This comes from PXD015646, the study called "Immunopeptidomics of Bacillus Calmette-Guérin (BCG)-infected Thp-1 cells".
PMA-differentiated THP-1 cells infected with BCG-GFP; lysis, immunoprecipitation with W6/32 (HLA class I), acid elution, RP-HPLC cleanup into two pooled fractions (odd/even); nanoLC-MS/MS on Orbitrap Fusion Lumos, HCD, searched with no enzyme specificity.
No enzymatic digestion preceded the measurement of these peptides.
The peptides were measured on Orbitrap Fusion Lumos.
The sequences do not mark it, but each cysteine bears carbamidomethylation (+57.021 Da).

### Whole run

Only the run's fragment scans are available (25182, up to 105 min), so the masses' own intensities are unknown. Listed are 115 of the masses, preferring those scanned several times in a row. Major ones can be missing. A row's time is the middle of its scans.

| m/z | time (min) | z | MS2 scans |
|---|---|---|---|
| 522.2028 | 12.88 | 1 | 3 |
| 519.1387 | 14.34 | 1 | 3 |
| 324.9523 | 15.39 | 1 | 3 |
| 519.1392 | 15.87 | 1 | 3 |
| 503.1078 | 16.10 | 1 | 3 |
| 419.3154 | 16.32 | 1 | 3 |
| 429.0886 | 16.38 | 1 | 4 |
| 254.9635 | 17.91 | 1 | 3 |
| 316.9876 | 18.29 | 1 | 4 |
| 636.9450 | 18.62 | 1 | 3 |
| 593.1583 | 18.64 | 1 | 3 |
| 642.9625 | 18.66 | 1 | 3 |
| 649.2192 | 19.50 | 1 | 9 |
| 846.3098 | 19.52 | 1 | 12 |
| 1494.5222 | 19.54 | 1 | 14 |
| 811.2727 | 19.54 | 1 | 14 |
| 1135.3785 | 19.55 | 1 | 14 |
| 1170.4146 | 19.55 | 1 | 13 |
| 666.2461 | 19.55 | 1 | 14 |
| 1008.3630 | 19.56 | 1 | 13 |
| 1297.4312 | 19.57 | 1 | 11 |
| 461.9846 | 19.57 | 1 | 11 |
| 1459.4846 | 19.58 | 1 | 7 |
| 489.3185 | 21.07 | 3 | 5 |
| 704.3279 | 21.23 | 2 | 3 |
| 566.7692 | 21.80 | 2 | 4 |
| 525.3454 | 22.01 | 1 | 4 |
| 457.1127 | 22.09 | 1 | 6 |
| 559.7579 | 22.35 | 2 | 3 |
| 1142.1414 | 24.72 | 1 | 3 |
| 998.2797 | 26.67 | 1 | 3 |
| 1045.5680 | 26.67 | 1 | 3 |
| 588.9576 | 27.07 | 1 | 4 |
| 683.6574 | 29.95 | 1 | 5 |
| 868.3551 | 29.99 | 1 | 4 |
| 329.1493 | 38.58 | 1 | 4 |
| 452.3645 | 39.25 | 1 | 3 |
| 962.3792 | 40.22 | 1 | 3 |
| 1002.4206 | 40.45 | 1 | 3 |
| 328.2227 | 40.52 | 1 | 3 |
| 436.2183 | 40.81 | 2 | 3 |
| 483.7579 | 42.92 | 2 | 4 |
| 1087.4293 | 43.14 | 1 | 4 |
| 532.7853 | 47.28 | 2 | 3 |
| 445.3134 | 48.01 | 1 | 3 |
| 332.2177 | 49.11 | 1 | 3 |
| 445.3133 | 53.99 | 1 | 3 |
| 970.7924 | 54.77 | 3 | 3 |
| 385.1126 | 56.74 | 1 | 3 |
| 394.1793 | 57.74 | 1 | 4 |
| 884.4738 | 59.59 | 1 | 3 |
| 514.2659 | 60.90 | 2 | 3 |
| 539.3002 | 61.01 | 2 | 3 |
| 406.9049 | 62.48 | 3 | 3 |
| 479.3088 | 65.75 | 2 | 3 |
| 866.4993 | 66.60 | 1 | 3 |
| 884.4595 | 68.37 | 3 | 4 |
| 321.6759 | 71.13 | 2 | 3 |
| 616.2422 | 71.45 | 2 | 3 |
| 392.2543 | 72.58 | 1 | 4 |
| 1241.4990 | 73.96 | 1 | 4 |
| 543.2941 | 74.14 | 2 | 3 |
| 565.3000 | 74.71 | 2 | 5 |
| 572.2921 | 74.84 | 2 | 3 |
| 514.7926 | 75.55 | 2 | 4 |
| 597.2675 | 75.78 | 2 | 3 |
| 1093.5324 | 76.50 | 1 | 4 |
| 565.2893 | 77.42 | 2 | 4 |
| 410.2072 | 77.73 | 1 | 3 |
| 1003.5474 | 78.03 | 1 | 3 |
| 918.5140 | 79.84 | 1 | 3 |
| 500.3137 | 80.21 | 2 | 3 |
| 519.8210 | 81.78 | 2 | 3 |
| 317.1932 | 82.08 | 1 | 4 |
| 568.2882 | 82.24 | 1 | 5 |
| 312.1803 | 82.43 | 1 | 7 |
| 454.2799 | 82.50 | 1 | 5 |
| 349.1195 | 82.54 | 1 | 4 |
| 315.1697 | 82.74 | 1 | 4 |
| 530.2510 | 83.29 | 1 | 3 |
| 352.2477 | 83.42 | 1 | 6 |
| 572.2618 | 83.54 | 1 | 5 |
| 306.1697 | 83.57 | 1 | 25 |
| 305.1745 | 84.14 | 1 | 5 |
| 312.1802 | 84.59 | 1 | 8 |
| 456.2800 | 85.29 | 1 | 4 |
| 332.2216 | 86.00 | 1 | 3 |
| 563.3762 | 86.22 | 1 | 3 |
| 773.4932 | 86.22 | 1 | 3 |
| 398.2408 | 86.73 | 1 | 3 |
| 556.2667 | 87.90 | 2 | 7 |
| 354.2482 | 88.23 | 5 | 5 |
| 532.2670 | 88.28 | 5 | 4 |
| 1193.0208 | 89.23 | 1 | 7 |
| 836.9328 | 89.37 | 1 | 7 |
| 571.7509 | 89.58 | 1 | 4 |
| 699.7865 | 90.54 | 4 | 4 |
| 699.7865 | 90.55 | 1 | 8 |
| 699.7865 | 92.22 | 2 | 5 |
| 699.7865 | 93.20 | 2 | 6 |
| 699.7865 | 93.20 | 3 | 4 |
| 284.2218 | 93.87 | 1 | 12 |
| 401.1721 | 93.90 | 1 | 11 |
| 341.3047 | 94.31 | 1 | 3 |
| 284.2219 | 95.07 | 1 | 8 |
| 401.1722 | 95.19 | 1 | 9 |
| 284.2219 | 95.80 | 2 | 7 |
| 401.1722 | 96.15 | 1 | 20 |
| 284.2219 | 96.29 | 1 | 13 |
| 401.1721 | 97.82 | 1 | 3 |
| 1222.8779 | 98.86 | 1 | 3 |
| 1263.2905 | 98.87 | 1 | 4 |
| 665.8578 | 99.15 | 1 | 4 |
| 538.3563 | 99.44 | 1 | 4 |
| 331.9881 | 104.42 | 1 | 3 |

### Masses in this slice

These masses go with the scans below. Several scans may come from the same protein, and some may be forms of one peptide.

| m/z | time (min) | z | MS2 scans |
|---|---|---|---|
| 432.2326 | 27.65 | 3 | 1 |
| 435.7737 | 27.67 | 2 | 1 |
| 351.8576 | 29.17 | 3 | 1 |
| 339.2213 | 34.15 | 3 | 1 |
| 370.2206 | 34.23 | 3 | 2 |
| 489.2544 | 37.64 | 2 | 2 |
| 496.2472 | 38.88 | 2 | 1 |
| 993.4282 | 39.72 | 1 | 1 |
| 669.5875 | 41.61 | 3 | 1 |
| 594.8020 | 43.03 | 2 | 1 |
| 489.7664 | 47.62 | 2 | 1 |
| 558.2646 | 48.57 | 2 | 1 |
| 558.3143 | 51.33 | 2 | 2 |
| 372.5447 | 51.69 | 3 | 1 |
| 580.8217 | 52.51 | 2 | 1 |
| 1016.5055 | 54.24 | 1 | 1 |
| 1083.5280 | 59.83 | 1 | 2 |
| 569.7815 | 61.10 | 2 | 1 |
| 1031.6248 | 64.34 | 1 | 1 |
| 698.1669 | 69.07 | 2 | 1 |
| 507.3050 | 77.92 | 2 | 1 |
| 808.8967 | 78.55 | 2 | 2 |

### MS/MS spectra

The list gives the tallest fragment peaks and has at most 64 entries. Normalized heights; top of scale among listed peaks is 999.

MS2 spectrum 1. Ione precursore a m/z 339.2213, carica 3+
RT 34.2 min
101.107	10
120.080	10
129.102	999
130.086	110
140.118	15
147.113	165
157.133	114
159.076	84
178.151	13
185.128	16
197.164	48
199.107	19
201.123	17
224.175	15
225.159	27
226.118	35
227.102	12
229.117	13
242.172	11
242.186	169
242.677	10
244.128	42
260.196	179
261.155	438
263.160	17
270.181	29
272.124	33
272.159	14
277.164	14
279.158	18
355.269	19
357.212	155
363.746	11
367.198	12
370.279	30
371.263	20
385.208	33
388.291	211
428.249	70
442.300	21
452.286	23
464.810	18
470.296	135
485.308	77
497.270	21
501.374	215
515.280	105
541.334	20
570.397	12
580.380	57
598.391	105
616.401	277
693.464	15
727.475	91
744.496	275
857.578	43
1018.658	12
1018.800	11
Top candidate: SALKDLKIK (99%)
Peak annotations: imm. K (101.107) | y1-18 (129.102) | y1-17 (130.086) | y1 (147.113) | internal AL-28 (157.133) | b2 (159.076) | internal AL (185.128) | internal DL-28 (201.123) | internal DL (229.117) | y2-18 (242.186) | y4-17^2+ (242.677) | internal KD (244.128) | y2 (260.196) | b3 (272.159) | internal LKI (355.269) | internal LKD (357.212) | y6-18^2+ (363.746) | y3-18 (370.279) | y3-17 (371.263) | y3 (388.291) | internal ALKD (428.249) | y8^2+ (464.810) | internal LKDL (470.296) | internal KDLK (485.308) | b5-18 (497.270) | y4 (501.374) | b5 (515.280) | y5-18 (598.391) | y5 (616.401) | y6-17 (727.475) | y6 (744.496) | y7 (857.578)

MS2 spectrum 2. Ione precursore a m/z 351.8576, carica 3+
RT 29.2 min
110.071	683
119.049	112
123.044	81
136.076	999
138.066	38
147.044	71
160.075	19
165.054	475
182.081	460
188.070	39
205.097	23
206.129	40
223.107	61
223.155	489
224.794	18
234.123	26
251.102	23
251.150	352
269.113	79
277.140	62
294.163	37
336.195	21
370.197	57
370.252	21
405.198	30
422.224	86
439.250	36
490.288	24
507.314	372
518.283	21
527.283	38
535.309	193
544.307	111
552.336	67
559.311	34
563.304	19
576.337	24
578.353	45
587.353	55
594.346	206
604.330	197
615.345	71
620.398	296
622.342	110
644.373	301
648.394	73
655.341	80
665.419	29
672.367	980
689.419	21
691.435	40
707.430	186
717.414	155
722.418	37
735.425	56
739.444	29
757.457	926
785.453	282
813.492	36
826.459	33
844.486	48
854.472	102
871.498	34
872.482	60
Top candidate: HLHRAGLSY (99%)
Peak annotations: imm. H (110.071) | imm. Y (136.076) | y1 (182.081) | a2 (223.155) | y2-18 (251.102) | b2 (251.150) | y2 (269.113) | b3-18 (370.197) | internal HRAG (422.224) | b4-17 (527.283) | b4 (544.307) | a5 (587.353) | b5 (615.345) | a6 (644.373) | b6-17 (655.341) | b6 (672.367) | a7 (757.457) | b7 (785.453) | a8 (844.486) | b8-18 (854.472) | b8 (872.482)

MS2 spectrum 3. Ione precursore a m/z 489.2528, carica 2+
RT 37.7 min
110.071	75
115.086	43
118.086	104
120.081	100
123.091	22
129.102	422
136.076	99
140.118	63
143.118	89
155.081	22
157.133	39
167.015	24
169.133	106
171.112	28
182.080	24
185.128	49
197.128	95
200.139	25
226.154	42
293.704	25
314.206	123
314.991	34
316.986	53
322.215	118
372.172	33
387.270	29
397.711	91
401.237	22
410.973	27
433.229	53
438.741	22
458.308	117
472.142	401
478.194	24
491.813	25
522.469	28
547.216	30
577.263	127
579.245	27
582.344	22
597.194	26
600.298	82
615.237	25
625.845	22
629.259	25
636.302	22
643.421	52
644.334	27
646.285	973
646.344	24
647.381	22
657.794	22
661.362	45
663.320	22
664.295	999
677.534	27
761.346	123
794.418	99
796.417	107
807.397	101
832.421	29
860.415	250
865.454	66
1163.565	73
Top candidate: KM(+15.99)SDVSPVV (99%)
Peak annotations: y1 (118.086) | internal PV-28 (169.133) | internal PV (197.128) | y3 (314.206) | b7-18^2+ (372.172) | y4 (401.237) | b4 (478.194) | b5 (577.263) | b6-64 (600.298) | a6 (636.302) | b6-18 (646.285) | b6 (664.295) | b7 (761.346) | b8-64 (796.417) | a8 (832.421) | b8 (860.415)

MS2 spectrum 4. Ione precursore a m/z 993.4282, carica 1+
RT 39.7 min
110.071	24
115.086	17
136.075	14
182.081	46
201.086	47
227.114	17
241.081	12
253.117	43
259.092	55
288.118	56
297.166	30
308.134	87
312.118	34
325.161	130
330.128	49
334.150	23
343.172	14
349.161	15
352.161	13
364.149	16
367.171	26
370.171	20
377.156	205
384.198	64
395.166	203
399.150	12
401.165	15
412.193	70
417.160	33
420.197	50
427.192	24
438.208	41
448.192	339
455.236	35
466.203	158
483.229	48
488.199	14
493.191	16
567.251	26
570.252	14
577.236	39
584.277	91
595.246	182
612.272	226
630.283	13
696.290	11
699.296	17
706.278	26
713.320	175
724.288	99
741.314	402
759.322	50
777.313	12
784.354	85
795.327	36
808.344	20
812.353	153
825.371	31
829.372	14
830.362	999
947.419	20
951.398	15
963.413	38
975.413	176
Top candidate: (-17.03)-QGRSAEEAY (99%)
Peak annotations: imm. Y (136.075) | y1 (182.081) | internal AE (201.086) | internal EE-18 (241.081) | y2 (253.117) | internal EE (259.092) | internal SAE (288.118) | a3 (297.166) | internal AEE-18 (312.118) | b3 (325.161) | internal AEE (330.128) | y3-18 (364.149) | a4 (384.198) | b4-17 (395.166) | internal AEEA (401.165) | b4 (412.193) | internal SAEE (417.160) | a5 (455.236) | b5-17 (466.203) | b5 (483.229) | y4-18 (493.191) | a6 (584.277) | b6-17 (595.246) | b6 (612.272) | a7 (713.320) | b7-17 (724.288) | b7 (741.314) | a8 (784.354) | b8-17 (795.327) | y7-17 (808.344) | b8 (812.353) | y7 (825.371) | p-18 (975.413)

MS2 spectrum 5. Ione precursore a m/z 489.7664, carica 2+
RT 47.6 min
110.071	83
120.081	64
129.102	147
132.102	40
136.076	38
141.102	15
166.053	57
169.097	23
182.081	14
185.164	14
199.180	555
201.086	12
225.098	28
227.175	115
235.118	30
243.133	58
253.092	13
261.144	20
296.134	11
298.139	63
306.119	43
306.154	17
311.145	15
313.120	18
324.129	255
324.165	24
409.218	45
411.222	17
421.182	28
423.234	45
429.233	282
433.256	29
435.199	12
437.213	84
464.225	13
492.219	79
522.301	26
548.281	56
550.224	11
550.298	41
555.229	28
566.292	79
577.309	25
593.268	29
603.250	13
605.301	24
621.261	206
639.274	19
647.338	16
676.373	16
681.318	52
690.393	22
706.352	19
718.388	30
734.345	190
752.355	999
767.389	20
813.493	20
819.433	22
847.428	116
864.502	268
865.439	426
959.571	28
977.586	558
Top candidate: IIADHPAEL (99%)
Peak annotations: imm. H (110.071) | y1 (132.102) | internal PA-28 (141.102) | internal PA (169.097) | a2 (199.180) | internal AE (201.086) | internal DH-28 (225.098) | b2 (227.175) | internal HP (235.118) | y2-18 (243.133) | internal DH (253.092) | y2 (261.144) | internal PAE (298.139) | internal HPA (306.154) | internal ADH (324.129) | y4-18 (411.222) | internal ADHP (421.182) | y4 (429.233) | internal HPAE (435.199) | internal IADH (437.213) | a5 (522.301) | y5-18 (548.281) | b5 (550.298) | y5 (566.292) | y6 (681.318) | a7 (690.393) | b7 (718.388) | y7-18 (734.345) | y7 (752.355) | a8 (819.433) | b8 (847.428) | y8 (865.439)

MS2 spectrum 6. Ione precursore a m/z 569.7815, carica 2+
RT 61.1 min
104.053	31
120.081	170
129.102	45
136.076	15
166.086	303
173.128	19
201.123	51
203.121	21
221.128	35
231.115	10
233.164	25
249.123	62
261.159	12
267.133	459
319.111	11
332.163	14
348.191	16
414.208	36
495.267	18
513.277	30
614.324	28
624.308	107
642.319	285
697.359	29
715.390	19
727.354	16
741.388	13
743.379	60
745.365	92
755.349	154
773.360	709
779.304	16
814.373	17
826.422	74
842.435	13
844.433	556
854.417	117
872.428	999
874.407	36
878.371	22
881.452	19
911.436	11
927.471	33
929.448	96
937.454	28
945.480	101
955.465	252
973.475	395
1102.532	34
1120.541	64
Top candidate: EQRVEMVTF (99%)
Peak annotations: imm. M (104.053) | imm. F (120.081) | y1 (166.086) | internal VT-28 (173.128) | internal VT (201.123) | internal MV-28 (203.121) | internal MV (231.115) | y2-18 (249.123) | y2 (267.133) | internal MVT (332.163) | y3-18 (348.191) | b3 (414.208) | b4-18 (495.267) | b4 (513.277) | a5 (614.324) | b5-18 (624.308) | b5 (642.319) | a6 (745.365) | b6-18 (755.349) | b6 (773.360) | a7 (844.433) | b7-18 (854.417) | b7 (872.428) | y7 (881.452) | a8 (945.480) | b8-18 (955.465) | b8 (973.475)

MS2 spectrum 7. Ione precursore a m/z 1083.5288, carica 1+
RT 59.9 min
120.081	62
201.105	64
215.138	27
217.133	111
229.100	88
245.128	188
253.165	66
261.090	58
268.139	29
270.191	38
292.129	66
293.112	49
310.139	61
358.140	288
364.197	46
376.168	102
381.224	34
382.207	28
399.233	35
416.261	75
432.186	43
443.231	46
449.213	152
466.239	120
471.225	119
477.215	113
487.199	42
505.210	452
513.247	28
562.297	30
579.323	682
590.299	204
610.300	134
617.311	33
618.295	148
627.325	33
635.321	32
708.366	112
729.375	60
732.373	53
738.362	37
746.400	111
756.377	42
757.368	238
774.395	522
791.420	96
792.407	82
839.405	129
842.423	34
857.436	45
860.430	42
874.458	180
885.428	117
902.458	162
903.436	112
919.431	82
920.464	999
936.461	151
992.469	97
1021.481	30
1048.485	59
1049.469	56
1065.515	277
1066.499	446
Top candidate: FPMEIRQY (99%)
Peak annotations: imm. F (120.081) | internal PM-28 (201.105) | a2 (217.133) | internal PM (229.100) | b2 (245.128) | internal ME (261.090) | internal IR (270.191) | y2-18 (292.129) | y2 (310.139) | internal PME (358.140) | b3 (376.168) | internal EIR-18 (381.224) | internal EIR (399.233) | y3 (466.239) | internal PMEI (471.225) | a4 (477.215) | b4-18 (487.199) | b4 (505.210) | y4-17 (562.297) | y4 (579.323) | a5 (590.299) | b5 (618.295) | internal PMEIR (627.325) | y5 (708.366) | a6 (746.400) | b6-18 (756.377) | b6-17 (757.368) | b6 (774.395) | y6 (839.405) | a7 (874.458) | b7-17 (885.428) | b7 (902.458) | y7-17 (919.431) | y7 (936.461) | p-18 (1065.515) | p-17 (1066.499)

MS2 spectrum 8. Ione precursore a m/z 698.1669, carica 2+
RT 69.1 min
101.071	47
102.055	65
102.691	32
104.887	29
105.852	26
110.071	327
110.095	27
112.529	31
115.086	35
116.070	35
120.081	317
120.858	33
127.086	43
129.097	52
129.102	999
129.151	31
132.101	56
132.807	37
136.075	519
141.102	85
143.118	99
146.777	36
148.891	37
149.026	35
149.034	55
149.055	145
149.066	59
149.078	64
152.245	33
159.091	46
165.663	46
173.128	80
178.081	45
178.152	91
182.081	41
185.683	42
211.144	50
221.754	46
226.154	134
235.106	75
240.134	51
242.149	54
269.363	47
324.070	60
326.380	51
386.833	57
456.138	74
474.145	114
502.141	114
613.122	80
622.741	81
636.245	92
Top candidate: no peptide assigned

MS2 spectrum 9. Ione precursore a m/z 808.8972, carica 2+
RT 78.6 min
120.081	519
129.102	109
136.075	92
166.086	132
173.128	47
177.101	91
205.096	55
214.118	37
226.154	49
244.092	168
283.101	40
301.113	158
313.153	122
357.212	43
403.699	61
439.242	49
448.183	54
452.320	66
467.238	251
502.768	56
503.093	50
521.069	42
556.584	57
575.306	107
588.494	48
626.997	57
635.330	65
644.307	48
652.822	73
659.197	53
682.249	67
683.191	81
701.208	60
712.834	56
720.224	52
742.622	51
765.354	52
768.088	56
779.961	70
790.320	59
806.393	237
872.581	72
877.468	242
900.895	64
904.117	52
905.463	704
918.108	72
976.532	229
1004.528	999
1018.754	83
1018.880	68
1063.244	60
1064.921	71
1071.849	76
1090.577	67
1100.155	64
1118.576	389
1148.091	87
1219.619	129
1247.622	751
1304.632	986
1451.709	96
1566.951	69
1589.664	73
Top candidate: RYFPAGNVVNEGFF (99%)
Peak annotations: imm. F (120.081) | imm. Y (136.075) | y1 (166.086) | internal GF-28 (177.101) | internal GF (205.096) | internal NV (214.118) | internal NE (244.092) | internal NEG-18 (283.101) | internal NEG (301.113) | y2 (313.153) | b7^2+ (403.699) | a3 (439.242) | internal NEGF (448.183) | b3 (467.238) | b9^2+ (502.768) | b5 (635.330) | b12-17^2+ (644.307) | b12^2+ (652.822) | b7 (806.393) | a8 (877.468) | b8 (905.463) | a9 (976.532) | b9 (1004.528) | a10 (1090.577) | b10 (1118.576) | a11 (1219.619) | b11 (1247.622) | b12 (1304.632) | b13 (1451.709)

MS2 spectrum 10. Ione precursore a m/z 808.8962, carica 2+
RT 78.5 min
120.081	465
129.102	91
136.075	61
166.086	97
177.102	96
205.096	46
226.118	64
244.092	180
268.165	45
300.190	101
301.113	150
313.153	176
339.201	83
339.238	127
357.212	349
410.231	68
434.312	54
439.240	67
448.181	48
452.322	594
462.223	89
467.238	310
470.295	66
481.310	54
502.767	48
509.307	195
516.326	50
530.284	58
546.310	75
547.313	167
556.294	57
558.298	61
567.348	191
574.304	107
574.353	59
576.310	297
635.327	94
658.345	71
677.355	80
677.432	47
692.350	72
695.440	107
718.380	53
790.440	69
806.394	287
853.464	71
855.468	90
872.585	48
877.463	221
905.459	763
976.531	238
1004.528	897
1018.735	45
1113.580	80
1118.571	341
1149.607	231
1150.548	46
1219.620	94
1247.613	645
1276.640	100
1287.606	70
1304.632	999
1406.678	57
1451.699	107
Same precursor as scan 9 and at about the same time. Recurring here: that scan's b9, b9^2+, b10, b11, b12, b13, y1 and y2.
Top candidate: RYFPAGNVVNEGFF (99%)
Peak annotations: imm. F (120.081) | imm. Y (136.075) | y1 (166.086) | internal GF-28 (177.102) | internal GF (205.096) | internal PAG (226.118) | internal NE (244.092) | internal NEG (301.113) | y2 (313.153) | a3 (439.240) | internal NEGF (448.181) | b3 (467.238) | b9^2+ (502.767) | b5 (635.327) | b6 (692.350) | b7 (806.394) | a8 (877.463) | b8 (905.459) | a9 (976.531) | b9 (1004.528) | b10 (1118.571) | y11 (1150.548) | a11 (1219.620) | b11 (1247.613) | a12 (1276.640) | b12-17 (1287.606) | b12 (1304.632) | b13 (1451.699)

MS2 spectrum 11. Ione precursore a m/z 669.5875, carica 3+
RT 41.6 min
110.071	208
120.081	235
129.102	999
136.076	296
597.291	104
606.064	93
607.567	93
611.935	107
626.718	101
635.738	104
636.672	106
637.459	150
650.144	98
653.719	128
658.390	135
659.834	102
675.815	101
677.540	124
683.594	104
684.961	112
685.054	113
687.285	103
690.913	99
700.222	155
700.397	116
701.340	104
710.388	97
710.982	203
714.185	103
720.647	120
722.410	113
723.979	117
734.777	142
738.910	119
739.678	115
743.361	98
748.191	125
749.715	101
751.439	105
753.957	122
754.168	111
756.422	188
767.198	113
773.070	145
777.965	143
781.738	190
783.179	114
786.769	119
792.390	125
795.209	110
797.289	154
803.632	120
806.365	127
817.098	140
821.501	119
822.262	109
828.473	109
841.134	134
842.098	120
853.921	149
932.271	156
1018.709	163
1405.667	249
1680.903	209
Top candidate: unknown

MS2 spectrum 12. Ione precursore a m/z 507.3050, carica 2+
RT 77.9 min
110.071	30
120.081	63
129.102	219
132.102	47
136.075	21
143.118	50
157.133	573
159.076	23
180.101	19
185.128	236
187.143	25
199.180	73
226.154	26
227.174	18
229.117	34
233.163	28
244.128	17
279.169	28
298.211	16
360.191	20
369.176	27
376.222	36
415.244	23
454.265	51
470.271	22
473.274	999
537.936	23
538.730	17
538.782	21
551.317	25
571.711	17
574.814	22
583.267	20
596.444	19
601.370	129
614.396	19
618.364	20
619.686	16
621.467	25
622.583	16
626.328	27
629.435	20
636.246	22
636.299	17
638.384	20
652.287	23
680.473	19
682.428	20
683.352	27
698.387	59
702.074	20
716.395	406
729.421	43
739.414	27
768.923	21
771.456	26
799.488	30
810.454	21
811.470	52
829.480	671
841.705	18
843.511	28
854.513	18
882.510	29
Top candidate: ALLDKPPFL (99%)
Peak annotations: imm. F (120.081) | y1 (132.102) | a2 (157.133) | b2 (185.128) | internal LL-28 (199.180) | internal KP (226.154) | internal LL (227.174) | internal LD (229.117) | internal DK (244.128) | y2 (279.169) | b3 (298.211) | y3 (376.222) | y7^2+ (415.244) | internal LDKP (454.265) | y4 (473.274) | y5 (601.370) | b6 (638.384) | y6-18 (698.387) | y6 (716.395) | y7-18 (811.470) | y7 (829.480) | a8 (854.513) | b8 (882.510)

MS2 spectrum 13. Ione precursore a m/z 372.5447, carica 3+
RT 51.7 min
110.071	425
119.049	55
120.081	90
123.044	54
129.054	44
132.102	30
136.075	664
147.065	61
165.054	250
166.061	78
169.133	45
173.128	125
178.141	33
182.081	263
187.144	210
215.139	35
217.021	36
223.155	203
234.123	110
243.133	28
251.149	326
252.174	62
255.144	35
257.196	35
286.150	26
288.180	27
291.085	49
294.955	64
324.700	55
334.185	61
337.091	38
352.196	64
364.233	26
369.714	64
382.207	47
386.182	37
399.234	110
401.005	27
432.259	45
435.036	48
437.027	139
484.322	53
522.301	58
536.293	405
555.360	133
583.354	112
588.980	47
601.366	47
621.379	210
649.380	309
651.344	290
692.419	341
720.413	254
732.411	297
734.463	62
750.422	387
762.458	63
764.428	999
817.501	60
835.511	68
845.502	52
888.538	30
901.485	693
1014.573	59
Top candidate: TLHLERLAY (99%)
Peak annotations: imm. H (110.071) | imm. Y (136.075) | y1 (182.081) | a2 (187.144) | b2 (215.139) | internal LH-28 (223.155) | internal LE (243.133) | internal LH (251.149) | internal ER (286.150) | b3-18 (334.185) | b3 (352.196) | internal LHL (364.233) | internal LER (399.234) | b7^2+ (432.259) | y4 (522.301) | internal HLER (536.293) | y5 (651.344) | b6-18 (732.411) | b6 (750.422) | y6 (764.428) | b7-18 (845.502) | y7 (901.485) | y8 (1014.573)

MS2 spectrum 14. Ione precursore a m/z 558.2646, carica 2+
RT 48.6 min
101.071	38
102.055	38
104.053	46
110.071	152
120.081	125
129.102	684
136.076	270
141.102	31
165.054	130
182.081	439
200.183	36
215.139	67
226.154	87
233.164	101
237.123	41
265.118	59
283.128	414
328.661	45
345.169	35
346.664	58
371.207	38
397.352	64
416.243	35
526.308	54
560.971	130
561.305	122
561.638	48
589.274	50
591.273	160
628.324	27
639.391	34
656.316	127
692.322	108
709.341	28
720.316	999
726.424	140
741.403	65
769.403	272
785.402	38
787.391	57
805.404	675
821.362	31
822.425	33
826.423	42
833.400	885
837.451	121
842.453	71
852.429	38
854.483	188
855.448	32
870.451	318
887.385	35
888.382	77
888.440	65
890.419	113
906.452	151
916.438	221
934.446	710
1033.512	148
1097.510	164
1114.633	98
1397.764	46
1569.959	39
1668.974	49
Top candidate: MGRVM(+15.99)ELTY (90%) / M(+15.99)GRVMELTY (5%)
Peak annotations (top candidate): imm. E (102.055) | imm. M (104.053) | imm. Y (136.076) | y1 (182.081) | internal LT (215.139) | y2-18 (265.118) | y2 (283.128) | b3 (345.169) | b5 (591.273) | b6-64 (656.316) | a6 (692.322) | b6 (720.316) | b7-64 (769.403) | a7 (805.404) | b7 (833.400) | b8-64 (870.451) | a8 (906.452) | b8-18 (916.438) | b8 (934.446)

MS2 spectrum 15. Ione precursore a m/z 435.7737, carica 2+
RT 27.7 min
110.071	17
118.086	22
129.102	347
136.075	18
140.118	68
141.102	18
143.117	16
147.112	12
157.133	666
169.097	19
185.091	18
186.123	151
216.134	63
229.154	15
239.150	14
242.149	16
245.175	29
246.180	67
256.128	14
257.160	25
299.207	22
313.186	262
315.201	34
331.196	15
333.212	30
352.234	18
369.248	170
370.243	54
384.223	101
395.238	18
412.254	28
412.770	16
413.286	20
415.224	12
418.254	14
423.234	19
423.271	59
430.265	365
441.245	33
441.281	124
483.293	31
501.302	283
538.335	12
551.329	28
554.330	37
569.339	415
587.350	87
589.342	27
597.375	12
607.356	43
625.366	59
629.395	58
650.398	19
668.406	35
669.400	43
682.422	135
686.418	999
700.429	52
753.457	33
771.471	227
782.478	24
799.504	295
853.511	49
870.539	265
Top candidate: ALGKAPSKV (99%)
Peak annotations: y1 (118.086) | internal AP-28 (141.102) | a2 (157.133) | internal AP (169.097) | internal PS (185.091) | internal GK (186.123) | internal SK (216.134) | y2-17 (229.154) | b3 (242.149) | y2 (246.180) | internal APS (256.128) | internal GKA (257.160) | internal LGK (299.207) | b7^2+ (313.186) | y6^2+ (315.201) | y3 (333.212) | b4-18 (352.234) | b4 (370.243) | internal KAPS (384.223) | y4-18 (412.254) | a5 (413.286) | b5-18 (423.271) | y4 (430.265) | b5 (441.281) | y5-18 (483.293) | y5 (501.302) | b6 (538.335) | b7-18 (607.356) | b7 (625.366) | y6 (629.395) | y7-18 (668.406) | y7 (686.418) | b8 (753.457) | y8-17 (782.478) | y8 (799.504) | p (870.539)

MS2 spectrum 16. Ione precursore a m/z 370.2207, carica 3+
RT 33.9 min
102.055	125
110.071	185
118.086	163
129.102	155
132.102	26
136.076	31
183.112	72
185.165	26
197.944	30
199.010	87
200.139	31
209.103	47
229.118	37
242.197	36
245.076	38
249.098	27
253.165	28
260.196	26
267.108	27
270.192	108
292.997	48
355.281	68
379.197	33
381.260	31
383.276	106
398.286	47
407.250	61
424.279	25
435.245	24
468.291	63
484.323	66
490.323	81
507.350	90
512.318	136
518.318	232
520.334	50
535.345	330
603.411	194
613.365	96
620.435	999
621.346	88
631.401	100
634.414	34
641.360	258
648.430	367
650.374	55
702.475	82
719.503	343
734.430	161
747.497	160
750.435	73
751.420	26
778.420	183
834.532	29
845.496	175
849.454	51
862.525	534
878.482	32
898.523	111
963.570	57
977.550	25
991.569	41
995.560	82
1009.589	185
Top candidate: RLLEEHAKL (99%)
Peak annotations: imm. E (102.055) | imm. H (110.071) | y1 (132.102) | a2 (242.197) | b2-17 (253.165) | y2 (260.196) | b2 (270.192) | a3 (355.281) | b3 (383.276) | y4 (468.291) | a4 (484.323) | b4 (512.318) | a5 (613.365) | b5 (641.360) | b6 (778.420) | b7 (849.454) | b8 (977.550)
Probably mixed in: KLRHIVDEV/3 at m/z 370.22, with y1 (118.086) | b3 (398.286) | b4 (535.345) | b5 (648.430) | b6 (747.497) | b7 (862.525) | b8 (991.569)

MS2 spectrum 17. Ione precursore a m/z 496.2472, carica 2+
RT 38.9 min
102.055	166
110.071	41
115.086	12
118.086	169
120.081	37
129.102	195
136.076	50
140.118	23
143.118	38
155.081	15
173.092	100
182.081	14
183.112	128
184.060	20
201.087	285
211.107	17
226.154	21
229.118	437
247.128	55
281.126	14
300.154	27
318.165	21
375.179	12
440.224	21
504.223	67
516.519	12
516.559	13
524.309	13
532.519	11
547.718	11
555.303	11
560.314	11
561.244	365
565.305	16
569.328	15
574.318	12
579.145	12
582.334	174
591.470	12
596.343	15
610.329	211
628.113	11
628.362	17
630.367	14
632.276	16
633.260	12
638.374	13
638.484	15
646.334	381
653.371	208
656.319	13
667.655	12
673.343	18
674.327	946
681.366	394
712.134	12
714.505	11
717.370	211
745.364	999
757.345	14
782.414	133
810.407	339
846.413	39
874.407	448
Top candidate: EAM(+15.99)RIGAEV (90%) / RGEMSLAEV (5%)
Peak annotations (top candidate): a1 (102.055) | y1 (118.086) | a2 (173.092) | b2 (201.087) | y2-18 (229.118) | y2 (247.128) | y3-18 (300.154) | y3 (318.165) | internal AM(+15.99)R (375.179) | b4-64 (440.224) | b4 (504.223) | b6-64 (610.329) | a6 (646.334) | b6-18 (656.319) | b6 (674.327) | b7-64 (681.366) | a7 (717.370) | b7 (745.364) | b8-64 (810.407) | a8 (846.413) | b8 (874.407)

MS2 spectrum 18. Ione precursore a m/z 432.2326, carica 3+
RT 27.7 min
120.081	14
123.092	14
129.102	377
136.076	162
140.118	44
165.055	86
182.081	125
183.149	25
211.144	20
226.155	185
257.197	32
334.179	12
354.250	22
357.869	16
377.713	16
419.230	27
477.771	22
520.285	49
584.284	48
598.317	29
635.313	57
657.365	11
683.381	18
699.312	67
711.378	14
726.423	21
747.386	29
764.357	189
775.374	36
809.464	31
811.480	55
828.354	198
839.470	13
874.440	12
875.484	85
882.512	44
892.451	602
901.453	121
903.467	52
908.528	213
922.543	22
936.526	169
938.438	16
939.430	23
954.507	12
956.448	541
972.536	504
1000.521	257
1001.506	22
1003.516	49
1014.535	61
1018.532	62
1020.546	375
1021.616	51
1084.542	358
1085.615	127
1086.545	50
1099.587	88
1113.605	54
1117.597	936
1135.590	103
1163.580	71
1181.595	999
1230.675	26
Top candidate: LPKKEDRM(+15.99)VY (99%)
Peak annotations: imm. Y (136.076) | y1 (182.081) | a2 (183.149) | b2 (211.144) | internal PKK (354.250) | y4-64 (520.285) | y4 (584.284) | internal PKKED (598.317) | y5-64 (635.313) | y5 (699.312) | y6-64 (764.357) | y6 (828.354) | y7-64 (892.451) | y7-18 (938.438) | y7-17 (939.430) | y7 (956.448) | b8 (1014.535) | y8-64 (1020.546) | y8 (1084.542) | a9 (1085.615) | b9 (1113.605) | y9-64 (1117.597) | y9-18 (1163.580) | y9 (1181.595)

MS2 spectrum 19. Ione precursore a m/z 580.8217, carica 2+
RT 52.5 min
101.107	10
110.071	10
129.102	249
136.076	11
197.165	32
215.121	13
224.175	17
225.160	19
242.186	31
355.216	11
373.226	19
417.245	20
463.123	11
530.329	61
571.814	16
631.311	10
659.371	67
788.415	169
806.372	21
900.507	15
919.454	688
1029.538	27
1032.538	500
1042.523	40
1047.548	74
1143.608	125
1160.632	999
Top candidate: KLMEEIREL (99%)
Peak annotations: a1 (101.107) | b2-18 (224.175) | b2-17 (225.160) | b2 (242.186) | b3-18 (355.216) | b3 (373.226) | y3 (417.245) | y4 (530.329) | p-18^2+ (571.814) | b5 (631.311) | y5 (659.371) | y6 (788.415) | y7 (919.454) | b8 (1029.538) | y8 (1032.538) | p (1160.632)

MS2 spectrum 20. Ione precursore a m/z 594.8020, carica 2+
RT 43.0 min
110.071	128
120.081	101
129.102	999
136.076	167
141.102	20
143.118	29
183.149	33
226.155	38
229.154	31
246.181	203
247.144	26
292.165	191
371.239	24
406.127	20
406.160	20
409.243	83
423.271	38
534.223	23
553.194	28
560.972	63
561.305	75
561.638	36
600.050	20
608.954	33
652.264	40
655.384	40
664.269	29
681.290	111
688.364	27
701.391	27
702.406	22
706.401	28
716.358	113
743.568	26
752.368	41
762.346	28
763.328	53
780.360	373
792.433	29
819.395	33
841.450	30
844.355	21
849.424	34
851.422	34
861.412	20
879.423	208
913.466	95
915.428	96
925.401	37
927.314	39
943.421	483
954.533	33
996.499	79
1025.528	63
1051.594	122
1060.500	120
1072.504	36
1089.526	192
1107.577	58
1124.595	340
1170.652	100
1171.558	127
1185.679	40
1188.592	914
Top candidate: KM(+15.99)EEFVYKV (99%)
Peak annotations: imm. F (120.081) | imm. Y (136.076) | y2-17 (229.154) | y2 (246.181) | internal M(+15.99)EE (406.127) | internal EEF (406.160) | y3 (409.243) | b4 (534.223) | internal M(+15.99)EEF (553.194) | y5 (655.384) | b5-17 (664.269) | b5 (681.290) | b6-64 (716.358) | a6 (752.368) | b6-18 (762.346) | b6-17 (763.328) | b6 (780.360) | b7-64 (879.423) | y7 (913.466) | a7 (915.428) | b7 (943.421) | y8-64 (996.499) | y8 (1060.500) | p (1188.592)

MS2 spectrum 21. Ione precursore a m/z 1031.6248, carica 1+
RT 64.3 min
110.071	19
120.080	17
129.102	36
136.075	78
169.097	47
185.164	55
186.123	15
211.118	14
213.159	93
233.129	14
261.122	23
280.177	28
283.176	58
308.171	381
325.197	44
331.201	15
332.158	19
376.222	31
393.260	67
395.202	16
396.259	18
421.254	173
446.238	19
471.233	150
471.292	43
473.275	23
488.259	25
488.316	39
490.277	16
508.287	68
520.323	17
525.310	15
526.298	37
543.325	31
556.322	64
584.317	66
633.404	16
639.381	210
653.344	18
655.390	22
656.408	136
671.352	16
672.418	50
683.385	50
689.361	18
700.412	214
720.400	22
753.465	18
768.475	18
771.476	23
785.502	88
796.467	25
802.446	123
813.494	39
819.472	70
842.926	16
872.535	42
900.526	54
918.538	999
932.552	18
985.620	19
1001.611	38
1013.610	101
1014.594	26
Top candidate: VIYPARISL (99%)
Peak annotations: imm. Y (136.075) | a2 (185.164) | b2 (213.159) | internal PAR (325.197) | internal YPA (332.158) | b3 (376.222) | y4-17 (471.292) | b4 (473.275) | internal YPAR (488.259) | y4 (488.316) | internal PARIS (525.310) | b5-18 (526.298) | y6-17 (639.381) | y6 (656.408) | a6 (672.418) | b6-17 (683.385) | b6 (700.412) | a7 (785.502) | b7-17 (796.467) | y7-17 (802.446) | b7 (813.494) | y7 (819.472) | a8 (872.535) | b8 (900.526) | y8 (932.552) | p-18 (1013.610) | p-17 (1014.594)

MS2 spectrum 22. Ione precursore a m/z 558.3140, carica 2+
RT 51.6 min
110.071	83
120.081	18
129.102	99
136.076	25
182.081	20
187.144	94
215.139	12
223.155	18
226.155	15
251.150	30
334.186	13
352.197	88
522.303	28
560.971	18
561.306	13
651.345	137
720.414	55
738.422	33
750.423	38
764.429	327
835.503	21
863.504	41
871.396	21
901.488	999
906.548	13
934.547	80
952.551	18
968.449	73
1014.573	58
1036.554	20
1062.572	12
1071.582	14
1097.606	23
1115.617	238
Same neutral mass as scan 13, in a different charge state and at about the same time. Shared peaks include that scan's b3, b6, y1, y4, y5, y6, y7 and y8.
Top candidate: TLHLERLAY (99%)
Peak annotations: imm. H (110.071) | imm. Y (136.076) | y1 (182.081) | a2 (187.144) | b2 (215.139) | internal LH-28 (223.155) | internal LH (251.150) | b3-18 (334.186) | b3 (352.197) | y4 (522.303) | y5 (651.345) | b6 (750.423) | y6 (764.429) | b7 (863.504) | y7 (901.488) | a8 (906.548) | b8 (934.547) | y8 (1014.573) | p (1115.617)

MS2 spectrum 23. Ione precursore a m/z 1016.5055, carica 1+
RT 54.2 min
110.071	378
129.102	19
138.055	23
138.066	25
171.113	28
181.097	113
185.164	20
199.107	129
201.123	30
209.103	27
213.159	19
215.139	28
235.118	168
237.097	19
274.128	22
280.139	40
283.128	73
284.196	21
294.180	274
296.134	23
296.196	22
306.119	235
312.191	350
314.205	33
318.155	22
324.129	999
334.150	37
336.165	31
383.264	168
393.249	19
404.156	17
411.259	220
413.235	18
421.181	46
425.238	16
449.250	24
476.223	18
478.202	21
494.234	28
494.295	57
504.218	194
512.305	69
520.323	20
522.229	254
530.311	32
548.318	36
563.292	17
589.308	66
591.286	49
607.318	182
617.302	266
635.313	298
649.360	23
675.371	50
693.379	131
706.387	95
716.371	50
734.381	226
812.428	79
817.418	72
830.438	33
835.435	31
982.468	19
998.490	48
Top candidate: DAHPTLVTY (99%)
Peak annotations: imm. H (110.071) | internal PT-28 (171.113) | internal PT-18 (181.097) | internal LV-28 (185.164) | internal PT (199.107) | internal VT (201.123) | internal AH (209.103) | internal LV (213.159) | internal TL (215.139) | internal HP (235.118) | y2 (283.128) | internal PTL-18 (294.180) | a3 (296.134) | internal TLV-18 (296.196) | internal PTL (312.191) | internal TLV (314.205) | internal HPT-18 (318.155) | b3 (324.129) | internal HPT (336.165) | internal PTLV (411.259) | b4 (421.181) | internal HPTL (449.250) | a5 (494.234) | b5-18 (504.218) | internal PTLVT (512.305) | b5 (522.229) | a6 (607.318) | b6-18 (617.302) | b6 (635.313) | y6-18 (675.371) | y6 (693.379) | a7 (706.387) | b7-18 (716.371) | b7 (734.381) | y7-18 (812.428) | b8-18 (817.418) | y7 (830.438) | b8 (835.435) | p-18 (998.490)

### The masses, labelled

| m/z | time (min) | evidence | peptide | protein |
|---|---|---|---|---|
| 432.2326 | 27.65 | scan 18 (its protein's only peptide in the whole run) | LPKKEDRM(+15.99)VY | ERCC6L2 (rests on one peptide) |
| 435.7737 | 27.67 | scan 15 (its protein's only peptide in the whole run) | ALGKAPSKV | CHMP3 (rests on one peptide) |
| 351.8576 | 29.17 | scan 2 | HLHRAGLSY | ZNF644 |
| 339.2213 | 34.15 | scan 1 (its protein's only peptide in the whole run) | SALKDLKIK | ARPC1B (rests on one peptide) |
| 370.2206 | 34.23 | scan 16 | RLLEEHAKL | BCAP31 |
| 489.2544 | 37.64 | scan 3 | KM(+15.99)SDVSPVV | RUNX2 |
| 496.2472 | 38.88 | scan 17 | EAM(+15.99)RIGAEV | ENO1 (or a close relative) |
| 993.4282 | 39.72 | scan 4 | (-17.03)-QGRSAEEAY | NKRF |
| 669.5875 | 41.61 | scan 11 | unassigned | - |
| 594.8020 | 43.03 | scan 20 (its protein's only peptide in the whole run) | KM(+15.99)EEFVYKV | ADIPOR1 (rests on one peptide) |
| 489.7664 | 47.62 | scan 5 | IIADHPAEL | RUNX2 |
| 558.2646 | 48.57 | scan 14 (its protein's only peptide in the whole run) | MGRVM(+15.99)ELTY (site uncertain) | MPEG1 (rests on one peptide) |
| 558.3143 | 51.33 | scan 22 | TLHLERLAY | PRAME |
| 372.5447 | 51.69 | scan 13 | TLHLERLAY | PRAME |
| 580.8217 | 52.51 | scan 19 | KLMEEIREL | ZNF644 |
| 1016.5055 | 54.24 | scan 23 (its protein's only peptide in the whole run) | DAHPTLVTY | METTL3 (rests on one peptide) |
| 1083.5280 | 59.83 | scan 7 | FPMEIRQY | STAT1 |
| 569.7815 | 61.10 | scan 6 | EQRVEMVTF | TAMALIN |
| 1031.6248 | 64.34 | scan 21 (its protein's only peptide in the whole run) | VIYPARISL | DNAJB1 (rests on one peptide) |
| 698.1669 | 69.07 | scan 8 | unassigned | - |
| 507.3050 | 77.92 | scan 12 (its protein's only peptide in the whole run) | ALLDKPPFL | PRKCA (rests on one peptide) |
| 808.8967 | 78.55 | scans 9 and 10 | RYFPAGNVVNEGFF | GLIPR2 |

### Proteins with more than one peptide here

- Scans 2 and 19: 2 peptides of Zinc finger protein 644 (ZNF644, Q9H582, Homo sapiens). These scans cover residues 476-484 and 985-993 of its 1327 residues.
- Scans 3 and 5: 2 peptides of Runt-related transcription factor 2 (RUNX2, Q13950, Homo sapiens). These scans cover residues 38-46 and 105-113 of its 521 residues.